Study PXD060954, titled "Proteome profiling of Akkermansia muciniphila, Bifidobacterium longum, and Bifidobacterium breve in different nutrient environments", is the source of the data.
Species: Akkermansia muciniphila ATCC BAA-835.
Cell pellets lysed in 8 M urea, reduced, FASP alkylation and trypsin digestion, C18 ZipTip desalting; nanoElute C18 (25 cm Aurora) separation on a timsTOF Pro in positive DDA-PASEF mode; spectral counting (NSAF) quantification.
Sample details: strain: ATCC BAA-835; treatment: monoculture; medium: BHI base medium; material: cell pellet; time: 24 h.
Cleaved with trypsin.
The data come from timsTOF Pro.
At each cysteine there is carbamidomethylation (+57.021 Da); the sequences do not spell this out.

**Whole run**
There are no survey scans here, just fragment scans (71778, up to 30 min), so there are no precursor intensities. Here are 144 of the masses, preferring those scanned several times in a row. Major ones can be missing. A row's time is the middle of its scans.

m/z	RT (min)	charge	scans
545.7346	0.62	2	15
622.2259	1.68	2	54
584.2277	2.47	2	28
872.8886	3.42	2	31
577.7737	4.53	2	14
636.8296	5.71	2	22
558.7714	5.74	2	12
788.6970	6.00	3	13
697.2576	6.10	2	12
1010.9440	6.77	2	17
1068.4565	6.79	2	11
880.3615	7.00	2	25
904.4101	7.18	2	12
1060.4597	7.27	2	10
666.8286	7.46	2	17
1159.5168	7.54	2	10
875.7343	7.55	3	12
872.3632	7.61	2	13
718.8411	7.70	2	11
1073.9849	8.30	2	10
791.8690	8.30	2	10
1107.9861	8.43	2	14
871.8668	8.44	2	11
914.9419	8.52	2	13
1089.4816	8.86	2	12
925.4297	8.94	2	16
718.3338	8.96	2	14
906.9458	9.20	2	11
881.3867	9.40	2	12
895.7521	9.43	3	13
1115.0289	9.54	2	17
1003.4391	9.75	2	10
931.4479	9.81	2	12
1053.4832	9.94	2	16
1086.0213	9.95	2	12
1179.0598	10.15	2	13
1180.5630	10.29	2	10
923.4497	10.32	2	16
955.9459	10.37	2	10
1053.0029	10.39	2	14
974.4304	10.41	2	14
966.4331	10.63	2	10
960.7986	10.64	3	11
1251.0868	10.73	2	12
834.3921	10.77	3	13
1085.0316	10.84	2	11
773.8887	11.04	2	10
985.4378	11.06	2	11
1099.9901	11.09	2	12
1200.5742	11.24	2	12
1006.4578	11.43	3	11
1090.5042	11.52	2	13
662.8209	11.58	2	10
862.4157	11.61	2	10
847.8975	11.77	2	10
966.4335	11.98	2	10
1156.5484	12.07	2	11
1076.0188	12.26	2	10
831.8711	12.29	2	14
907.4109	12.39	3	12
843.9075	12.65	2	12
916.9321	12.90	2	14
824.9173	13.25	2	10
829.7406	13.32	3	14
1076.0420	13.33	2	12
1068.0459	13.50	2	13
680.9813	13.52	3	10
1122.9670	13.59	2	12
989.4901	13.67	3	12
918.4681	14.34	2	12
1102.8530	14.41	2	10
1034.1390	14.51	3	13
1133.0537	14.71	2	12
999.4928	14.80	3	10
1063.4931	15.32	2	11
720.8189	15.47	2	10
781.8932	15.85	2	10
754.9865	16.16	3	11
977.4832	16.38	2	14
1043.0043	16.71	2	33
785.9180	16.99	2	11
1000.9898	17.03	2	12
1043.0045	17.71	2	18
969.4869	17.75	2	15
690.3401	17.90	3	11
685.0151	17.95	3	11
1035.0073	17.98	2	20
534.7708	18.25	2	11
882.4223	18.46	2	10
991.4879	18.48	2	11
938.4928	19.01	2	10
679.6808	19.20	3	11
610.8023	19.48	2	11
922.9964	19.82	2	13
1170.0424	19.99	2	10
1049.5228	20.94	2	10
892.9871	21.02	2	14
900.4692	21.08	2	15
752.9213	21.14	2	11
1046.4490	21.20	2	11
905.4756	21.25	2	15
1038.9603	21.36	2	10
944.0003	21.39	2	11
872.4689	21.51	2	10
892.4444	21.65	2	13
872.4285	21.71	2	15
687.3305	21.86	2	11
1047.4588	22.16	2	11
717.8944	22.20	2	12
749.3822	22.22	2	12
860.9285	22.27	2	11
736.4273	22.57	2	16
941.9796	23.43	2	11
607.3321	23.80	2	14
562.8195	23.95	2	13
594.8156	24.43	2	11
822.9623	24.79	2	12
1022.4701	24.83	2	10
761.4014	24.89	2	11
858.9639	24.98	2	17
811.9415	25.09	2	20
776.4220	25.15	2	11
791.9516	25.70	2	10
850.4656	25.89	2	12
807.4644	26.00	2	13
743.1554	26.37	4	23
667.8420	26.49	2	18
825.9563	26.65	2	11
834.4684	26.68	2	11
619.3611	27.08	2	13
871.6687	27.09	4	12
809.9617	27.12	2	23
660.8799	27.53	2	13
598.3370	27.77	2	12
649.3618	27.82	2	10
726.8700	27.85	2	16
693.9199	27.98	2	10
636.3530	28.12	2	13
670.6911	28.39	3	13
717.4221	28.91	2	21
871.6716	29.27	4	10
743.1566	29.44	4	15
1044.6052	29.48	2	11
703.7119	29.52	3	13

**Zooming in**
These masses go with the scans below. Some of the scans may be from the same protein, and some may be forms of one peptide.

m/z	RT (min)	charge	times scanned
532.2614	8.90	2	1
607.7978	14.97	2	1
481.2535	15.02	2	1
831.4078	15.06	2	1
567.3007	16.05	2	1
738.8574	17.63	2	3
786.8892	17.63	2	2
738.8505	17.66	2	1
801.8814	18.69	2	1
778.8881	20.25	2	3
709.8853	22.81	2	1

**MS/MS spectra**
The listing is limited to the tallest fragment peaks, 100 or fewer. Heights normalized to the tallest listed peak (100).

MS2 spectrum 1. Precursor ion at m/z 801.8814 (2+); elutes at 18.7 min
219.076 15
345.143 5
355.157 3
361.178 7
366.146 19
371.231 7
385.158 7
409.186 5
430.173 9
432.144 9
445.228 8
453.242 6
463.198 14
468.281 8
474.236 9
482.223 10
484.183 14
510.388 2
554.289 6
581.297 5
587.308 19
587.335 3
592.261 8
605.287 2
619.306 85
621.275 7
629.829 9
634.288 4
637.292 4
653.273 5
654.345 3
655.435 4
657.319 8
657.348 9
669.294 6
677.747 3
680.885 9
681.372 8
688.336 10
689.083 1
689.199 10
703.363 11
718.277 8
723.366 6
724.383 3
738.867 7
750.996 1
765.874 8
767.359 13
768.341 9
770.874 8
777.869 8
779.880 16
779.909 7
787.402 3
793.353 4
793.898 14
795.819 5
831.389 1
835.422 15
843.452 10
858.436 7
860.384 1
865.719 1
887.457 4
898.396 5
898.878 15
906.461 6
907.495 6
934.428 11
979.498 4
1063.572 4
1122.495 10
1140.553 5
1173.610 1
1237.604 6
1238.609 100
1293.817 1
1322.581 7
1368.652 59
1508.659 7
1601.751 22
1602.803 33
Peptide: AYMPYAAAM(ox)DIEIK (confidence 90%)
Fragment matches: y7 (835.422); y8 (906.461); y10 (1140.553); y11 (1237.604); y11^2 (619.306); y12 (1368.652); b3 (366.146); b4 (463.198); b7 (768.341); y3-18 (371.231); y11-64 (1173.610); y11-64^2 (587.308)

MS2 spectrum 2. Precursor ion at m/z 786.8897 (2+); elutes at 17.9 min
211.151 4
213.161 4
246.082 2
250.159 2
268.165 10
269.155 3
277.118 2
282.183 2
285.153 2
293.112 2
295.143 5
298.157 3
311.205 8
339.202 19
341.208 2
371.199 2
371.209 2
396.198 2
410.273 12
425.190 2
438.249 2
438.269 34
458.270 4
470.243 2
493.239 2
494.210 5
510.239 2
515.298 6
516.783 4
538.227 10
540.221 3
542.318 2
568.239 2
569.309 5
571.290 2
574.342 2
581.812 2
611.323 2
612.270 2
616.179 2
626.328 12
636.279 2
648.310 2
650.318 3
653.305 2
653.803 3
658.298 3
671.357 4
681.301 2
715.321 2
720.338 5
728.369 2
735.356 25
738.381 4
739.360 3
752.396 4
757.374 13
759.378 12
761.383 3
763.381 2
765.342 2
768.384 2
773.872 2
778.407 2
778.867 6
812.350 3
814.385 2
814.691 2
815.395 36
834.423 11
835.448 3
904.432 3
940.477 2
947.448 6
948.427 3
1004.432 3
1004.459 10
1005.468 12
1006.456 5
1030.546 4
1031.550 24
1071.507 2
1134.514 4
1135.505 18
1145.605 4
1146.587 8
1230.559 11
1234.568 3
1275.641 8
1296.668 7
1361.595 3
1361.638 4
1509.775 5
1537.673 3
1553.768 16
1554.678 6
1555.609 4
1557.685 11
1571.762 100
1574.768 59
Peptide: GPIAVMGMGPM(ox)GPVSR (confidence 98%)
Fragment matches: y4 (458.270); y7 (759.378); y9 (947.448); y10 (1004.459); y11 (1135.505); y12 (1234.568); y13^2 (653.305); b3 (268.165); b4 (339.202); b5 (438.269); b6 (569.309); b7 (626.328); b8 (757.374); b9 (814.385); y8-64 (752.396); y11-64 (1071.507); b8-18 (739.360); a4 (311.205); a5 (410.273); y10 isotope (1005.468)

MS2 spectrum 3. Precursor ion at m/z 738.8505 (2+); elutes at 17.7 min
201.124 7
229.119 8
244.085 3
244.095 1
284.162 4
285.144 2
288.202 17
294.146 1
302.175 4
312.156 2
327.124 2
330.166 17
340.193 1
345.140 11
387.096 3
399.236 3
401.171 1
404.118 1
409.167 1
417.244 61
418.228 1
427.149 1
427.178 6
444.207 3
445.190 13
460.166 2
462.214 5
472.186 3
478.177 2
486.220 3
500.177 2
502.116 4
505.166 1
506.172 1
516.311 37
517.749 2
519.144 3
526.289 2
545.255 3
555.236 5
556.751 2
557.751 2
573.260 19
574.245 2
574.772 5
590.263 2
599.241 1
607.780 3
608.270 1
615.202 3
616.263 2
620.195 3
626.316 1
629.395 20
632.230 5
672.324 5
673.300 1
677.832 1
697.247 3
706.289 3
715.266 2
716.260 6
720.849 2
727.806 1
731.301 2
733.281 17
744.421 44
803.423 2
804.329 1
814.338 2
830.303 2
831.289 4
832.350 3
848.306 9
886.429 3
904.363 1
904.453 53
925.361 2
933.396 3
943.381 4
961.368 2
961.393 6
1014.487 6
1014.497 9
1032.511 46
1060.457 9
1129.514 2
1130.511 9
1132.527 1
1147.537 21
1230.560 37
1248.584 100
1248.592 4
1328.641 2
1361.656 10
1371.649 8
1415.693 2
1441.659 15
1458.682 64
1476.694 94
Peptide: DLTDQCDLVELR (confidence 99%)
Fragment matches: y2 (288.202); y3 (417.244); y4 (516.311); y5 (629.395); y6 (744.421); y7 (904.453); y8 (1032.511); y9 (1147.537); y10 (1248.592); y11 (1361.656); b2 (229.119); b3 (330.166); b4 (445.190); b6 (733.281); b7 (848.306); b8 (961.393); b9 (1060.457); y3-18 (399.236); y8-18 (1014.497); y9-18 (1129.514); y9-17 (1130.511); y10-18 (1230.560); y11-18^2 (672.324); b3-18 (312.156); b4-18 (427.178); b5-18 (555.236); b6-18 (715.266); b6-17 (716.260); b7-18 (830.303); b7-17 (831.289); b8-18 (943.381); a2 (201.124); a3 (302.175); a8 (933.396); prec (1476.694); internal-TDQ (345.140); internal-TDQC (505.166)

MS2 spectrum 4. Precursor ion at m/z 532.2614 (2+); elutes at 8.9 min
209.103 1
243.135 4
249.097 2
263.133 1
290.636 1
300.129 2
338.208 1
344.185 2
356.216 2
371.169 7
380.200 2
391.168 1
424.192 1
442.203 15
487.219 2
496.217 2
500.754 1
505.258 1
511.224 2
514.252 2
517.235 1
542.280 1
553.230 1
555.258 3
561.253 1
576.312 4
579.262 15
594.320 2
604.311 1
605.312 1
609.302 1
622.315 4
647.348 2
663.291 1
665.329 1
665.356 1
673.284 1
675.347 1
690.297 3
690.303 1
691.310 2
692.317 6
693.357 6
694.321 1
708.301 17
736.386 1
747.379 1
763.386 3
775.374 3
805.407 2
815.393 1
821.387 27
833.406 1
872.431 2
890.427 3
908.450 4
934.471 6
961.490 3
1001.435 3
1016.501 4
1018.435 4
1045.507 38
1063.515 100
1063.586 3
Peptide: not identified

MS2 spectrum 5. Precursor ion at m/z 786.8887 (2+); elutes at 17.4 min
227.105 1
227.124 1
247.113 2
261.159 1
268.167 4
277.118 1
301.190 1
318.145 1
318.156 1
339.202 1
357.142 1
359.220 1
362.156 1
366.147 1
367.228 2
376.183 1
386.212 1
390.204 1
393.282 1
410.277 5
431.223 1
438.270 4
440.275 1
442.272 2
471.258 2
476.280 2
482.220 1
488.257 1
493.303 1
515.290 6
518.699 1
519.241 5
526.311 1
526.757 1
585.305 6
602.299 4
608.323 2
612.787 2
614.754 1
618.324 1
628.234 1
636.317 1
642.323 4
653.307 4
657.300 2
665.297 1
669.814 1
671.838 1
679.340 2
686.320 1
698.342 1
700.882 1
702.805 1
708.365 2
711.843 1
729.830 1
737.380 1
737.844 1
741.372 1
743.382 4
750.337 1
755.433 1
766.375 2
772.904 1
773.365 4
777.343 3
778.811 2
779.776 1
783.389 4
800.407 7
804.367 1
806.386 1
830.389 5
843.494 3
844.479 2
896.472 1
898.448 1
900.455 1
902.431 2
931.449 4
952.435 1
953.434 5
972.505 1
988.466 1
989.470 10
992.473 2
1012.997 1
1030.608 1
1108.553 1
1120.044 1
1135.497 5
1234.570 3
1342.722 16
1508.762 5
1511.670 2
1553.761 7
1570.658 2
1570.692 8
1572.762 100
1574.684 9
Same precursor as scan 2. A modification may sit on another residue here, which would move the fragments between the two sites. Recurring here: scan 2's b3, b4, b5, y11, y12 and y13^2.
Peptide: GPIAVM(ox)GMGPMGPVSR (confidence 99%)
Fragment matches: y5 (515.290); y7 (743.382); y8 (800.407); y9 (931.449); y10 (988.466); y11 (1135.497); y12 (1234.570); y13^2 (653.307); b3 (268.167); b4 (339.202); b5 (438.270); b6 (585.305); b7 (642.323); b8 (773.365); b9 (830.389); y8-17 (783.389); a5 (410.277); prec (1572.762)

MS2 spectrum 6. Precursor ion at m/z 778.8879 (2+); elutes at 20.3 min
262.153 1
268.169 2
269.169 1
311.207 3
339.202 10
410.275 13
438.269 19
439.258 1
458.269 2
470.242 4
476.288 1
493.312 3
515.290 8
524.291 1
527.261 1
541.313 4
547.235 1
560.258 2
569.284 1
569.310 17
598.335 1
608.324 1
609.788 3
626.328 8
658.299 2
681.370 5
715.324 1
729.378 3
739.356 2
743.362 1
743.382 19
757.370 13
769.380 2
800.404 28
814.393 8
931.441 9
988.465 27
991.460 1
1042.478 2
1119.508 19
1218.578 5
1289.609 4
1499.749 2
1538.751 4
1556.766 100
Compared with scan 5, this peptide measures about 16.00 Da lighter. Shared peaks include scan 5's b3, b4, b5, y5, y7, y8, y9 and y10. Shifted by that mass: that scan's b6 to 569.310, b7 to 626.328, b8 to 757.370, b9 to 814.393, y11 to 1119.508.
Peptide: GPIAVMGMGPMGPVSR (confidence 99%)
Fragment matches: y2 (262.153); y4 (458.269); y5 (515.290); y7 (743.382); y8 (800.404); y9 (931.441); y10 (988.465); y11 (1119.508); y11^2 (560.258); y12 (1218.578); y12^2 (609.788); y13 (1289.609); y15 (1499.749); b3 (268.169); b4 (339.202); b5 (438.269); b6 (569.310); b7 (626.328); b8 (757.370); b9 (814.393); b11 (1042.478); b7-18 (608.324); b8-18 (739.356); a4 (311.207); a5 (410.275); a6 (541.313); a7 (598.335); a8 (729.378); prec (1556.766)

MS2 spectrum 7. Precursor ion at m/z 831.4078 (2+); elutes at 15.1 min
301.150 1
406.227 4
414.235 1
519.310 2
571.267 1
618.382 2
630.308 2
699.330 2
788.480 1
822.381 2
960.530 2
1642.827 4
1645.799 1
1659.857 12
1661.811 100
Peptide: GKDLTDQCDLVELR (confidence 60%); other (confidence 40%)
Fragment matches: b3 (301.150); b4 (414.235); b6 (630.308); prec (1661.811)
Further peaks fit a co-eluting peptide: LDVDQQGDAVVITTGK, charge 2, m/z 829.93; its peaks: y4 (406.227); y5 (519.310); y6 (618.382); b6 (699.330); y10 (960.530)

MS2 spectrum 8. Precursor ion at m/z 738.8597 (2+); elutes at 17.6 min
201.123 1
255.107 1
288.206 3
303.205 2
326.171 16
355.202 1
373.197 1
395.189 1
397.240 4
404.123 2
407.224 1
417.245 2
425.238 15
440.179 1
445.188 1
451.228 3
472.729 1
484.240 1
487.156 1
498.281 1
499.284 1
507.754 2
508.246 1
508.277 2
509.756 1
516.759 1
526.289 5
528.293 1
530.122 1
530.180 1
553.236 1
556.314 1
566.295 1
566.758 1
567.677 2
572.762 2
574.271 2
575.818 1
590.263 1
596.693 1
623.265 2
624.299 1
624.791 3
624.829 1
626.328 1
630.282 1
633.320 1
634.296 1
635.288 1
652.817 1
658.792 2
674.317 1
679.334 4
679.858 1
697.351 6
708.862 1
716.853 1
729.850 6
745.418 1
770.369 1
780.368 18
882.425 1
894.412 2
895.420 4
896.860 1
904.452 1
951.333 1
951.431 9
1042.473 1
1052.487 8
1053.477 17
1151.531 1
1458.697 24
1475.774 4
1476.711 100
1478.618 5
Peptide: PDLVTGNPTMFER (confidence 90%)
Fragment matches: y3 (451.228); y6 (780.368); y7 (894.412); y8 (951.431); y9 (1052.487); b3 (326.171); b4 (425.238); b5 (526.289); b7 (697.351); b4-18 (407.224); b5-18 (508.277); b7-18 (679.334); prec-18^2 (729.850); prec (1476.711)

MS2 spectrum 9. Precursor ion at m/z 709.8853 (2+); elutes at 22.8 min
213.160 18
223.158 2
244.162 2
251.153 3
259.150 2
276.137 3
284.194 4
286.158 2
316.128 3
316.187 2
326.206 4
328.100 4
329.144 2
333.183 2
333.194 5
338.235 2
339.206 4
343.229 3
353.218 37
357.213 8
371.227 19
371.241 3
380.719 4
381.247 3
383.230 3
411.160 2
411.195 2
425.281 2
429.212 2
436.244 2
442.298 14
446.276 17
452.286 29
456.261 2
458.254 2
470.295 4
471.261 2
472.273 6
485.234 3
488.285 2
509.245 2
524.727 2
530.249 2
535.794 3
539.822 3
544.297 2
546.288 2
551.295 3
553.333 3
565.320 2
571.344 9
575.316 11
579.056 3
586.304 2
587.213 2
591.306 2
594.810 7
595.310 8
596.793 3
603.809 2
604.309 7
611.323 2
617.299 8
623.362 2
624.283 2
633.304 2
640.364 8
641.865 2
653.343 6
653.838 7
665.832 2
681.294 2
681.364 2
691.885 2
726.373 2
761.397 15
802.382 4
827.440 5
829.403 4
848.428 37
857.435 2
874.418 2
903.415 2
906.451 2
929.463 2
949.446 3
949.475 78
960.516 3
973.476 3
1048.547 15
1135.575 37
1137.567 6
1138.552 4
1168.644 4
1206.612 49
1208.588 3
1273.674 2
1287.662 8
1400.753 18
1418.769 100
Peptide: IVASVTSWELWK (confidence 99%)
Fragment matches: y2 (333.194); y3 (446.276); y4 (575.316); y5 (761.397); y6 (848.428); y7 (949.475); y8 (1048.547); y9 (1135.575); y10 (1206.612); y10^2 (603.809); y11^2 (653.343); b2 (213.160); b3 (284.194); b4 (371.227); b5 (470.295); b6 (571.344); y10-18^2 (594.810); y11-18 (1287.662); b4-18 (353.218); b5-18 (452.286); b6-18 (553.333); b7-18 (640.364); a5 (442.298); prec (1418.769); internal-WE (316.128); internal-VASV (357.213); internal-WEL (429.212); y10-18^2 isotope (595.310); y11^2 isotope (653.838)

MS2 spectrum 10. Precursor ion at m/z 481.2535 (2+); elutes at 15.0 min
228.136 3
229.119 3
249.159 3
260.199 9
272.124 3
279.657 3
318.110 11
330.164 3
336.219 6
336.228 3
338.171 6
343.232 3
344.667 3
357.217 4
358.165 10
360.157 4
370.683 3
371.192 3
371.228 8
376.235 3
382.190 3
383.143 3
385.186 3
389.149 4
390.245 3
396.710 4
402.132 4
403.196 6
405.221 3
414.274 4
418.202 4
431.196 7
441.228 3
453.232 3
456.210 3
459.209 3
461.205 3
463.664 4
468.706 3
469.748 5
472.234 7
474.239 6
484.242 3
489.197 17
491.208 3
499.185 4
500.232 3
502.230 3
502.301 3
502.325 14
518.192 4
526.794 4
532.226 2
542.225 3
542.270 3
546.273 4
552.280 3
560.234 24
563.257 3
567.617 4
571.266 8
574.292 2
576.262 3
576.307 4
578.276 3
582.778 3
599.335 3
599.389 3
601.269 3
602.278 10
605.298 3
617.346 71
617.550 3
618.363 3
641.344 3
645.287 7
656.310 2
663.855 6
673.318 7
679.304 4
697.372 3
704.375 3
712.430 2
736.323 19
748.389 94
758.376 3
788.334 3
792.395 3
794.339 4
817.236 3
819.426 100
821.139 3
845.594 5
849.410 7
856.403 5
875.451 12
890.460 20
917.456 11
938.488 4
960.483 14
Peptide: AAAMDIEIK (confidence 99%)
Fragment matches: y2 (260.199); y4 (502.325); y5 (617.346); y6 (748.389); y7 (819.426); y8 (890.460); y3-18 (371.228); y5-18 (599.335); internal-DI (229.119); internal-AMD (318.110); internal-MDI (360.157); internal-AAMD (389.149); internal-AMDI (431.196); internal-MDIE (489.197)

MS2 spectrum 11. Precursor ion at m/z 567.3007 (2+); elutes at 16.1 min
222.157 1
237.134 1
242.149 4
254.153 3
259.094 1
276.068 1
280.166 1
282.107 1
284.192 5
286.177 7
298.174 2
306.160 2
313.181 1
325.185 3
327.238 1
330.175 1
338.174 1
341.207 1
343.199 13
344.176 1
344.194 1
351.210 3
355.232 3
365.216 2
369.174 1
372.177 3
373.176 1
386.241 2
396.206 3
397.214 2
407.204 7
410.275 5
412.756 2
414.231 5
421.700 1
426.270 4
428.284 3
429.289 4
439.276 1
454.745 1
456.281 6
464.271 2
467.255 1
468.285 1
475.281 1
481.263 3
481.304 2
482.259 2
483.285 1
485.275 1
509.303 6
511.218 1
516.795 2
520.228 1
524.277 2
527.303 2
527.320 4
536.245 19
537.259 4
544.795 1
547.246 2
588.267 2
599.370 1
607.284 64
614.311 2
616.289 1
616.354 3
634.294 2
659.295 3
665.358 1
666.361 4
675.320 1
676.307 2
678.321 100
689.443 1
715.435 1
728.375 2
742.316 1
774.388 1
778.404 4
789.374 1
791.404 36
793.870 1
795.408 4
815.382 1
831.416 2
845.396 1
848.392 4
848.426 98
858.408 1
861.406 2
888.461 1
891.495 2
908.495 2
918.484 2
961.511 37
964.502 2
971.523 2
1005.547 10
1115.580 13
Peptide: TALGLAAETMR (confidence 99%)
Fragment matches: y2 (306.160); y3 (407.204); y4 (536.245); y5 (607.284); y6 (678.321); y7 (791.404); y7^2 (396.206); y8 (848.426); y9 (961.511); y9^2 (481.263); b3 (286.177); b4 (343.199); b5 (456.281); b6 (527.320); y7-17 (774.388); y8-17 (831.416); b4-18 (325.185); b6-18 (509.303); a5 (428.284); internal-ALG (242.149); internal-ALGL (355.232)

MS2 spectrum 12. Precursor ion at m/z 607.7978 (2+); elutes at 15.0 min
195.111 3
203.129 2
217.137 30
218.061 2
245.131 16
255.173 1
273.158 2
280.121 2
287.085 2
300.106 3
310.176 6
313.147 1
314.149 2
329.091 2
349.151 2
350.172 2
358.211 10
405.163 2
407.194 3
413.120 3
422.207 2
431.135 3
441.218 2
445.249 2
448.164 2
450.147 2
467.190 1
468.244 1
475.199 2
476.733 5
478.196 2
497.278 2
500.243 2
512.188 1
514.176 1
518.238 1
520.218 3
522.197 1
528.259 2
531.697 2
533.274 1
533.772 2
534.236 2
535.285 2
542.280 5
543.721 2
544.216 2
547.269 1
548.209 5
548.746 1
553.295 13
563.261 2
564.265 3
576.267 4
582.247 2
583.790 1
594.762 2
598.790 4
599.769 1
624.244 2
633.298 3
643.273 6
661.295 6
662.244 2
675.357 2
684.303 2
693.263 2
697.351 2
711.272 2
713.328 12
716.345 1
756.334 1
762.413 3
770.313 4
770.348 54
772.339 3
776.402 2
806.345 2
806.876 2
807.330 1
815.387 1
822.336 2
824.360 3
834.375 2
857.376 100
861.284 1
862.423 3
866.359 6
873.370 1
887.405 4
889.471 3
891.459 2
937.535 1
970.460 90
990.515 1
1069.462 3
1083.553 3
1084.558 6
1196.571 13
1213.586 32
Peptide: MLLSGCGSVYK (confidence 99%)
Fragment matches: y2 (310.176); y5 (553.295); y6 (713.328); y7 (770.348); y8 (857.376); y9 (970.460); y10 (1083.553); y10^2 (542.280); b2 (245.131); b3 (358.211); b4 (445.249); b8 (806.345); y5-18 (535.285); y9-18^2 (476.733); y10-18^2 (533.274); y10-17^2 (533.772); b9-18 (887.405); a2 (217.137); prec-18^2 (598.790); internal-SVY (350.172); internal-GSVY (407.194)

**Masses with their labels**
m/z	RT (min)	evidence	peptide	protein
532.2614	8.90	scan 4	unlabelled	-
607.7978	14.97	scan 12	MLLSGCGSVYK	proC
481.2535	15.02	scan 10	AAAMDIEIK	3-dehydroquinate dehydratase (B2UL44)
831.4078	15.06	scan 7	GKDLTDQCDLVELR (uncertain)	3-dehydroquinate dehydratase (B2UL44), if the peptide is right
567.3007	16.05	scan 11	TALGLAAETMR	proC
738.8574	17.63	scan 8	PDLVTGNPTMFER	Alpha-glucan phosphorylase (B2UMC9)
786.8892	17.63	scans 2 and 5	GPIAVM(ox)GMGPMGPVSR	3-dehydroquinate dehydratase (B2UL44)
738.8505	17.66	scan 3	DLTDQCDLVELR	3-dehydroquinate dehydratase (B2UL44)
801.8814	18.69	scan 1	AYMPYAAAM(ox)DIEIK	3-dehydroquinate dehydratase (B2UL44)
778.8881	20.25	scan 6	GPIAVMGMGPMGPVSR	3-dehydroquinate dehydratase (B2UL44)
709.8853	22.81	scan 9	IVASVTSWELWK	3-dehydroquinate dehydratase (B2UL44)

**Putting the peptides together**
- Scans 1, 2, 3, 5, 6, 9 and 10: 5 peptides of 3-dehydroquinate dehydratase (Amuc_1495, B2UL44). These scans cover residues 15-26, 32-43, 91-104 and 178-193 of its 235 residues. Scan 7 may belong here too.
- Scans 11 and 12: 2 peptides of Pyrroline-5-carboxylate reductase (proC, B2UP30). These scans cover residues 148-158 and 198-208 of its 268 residues.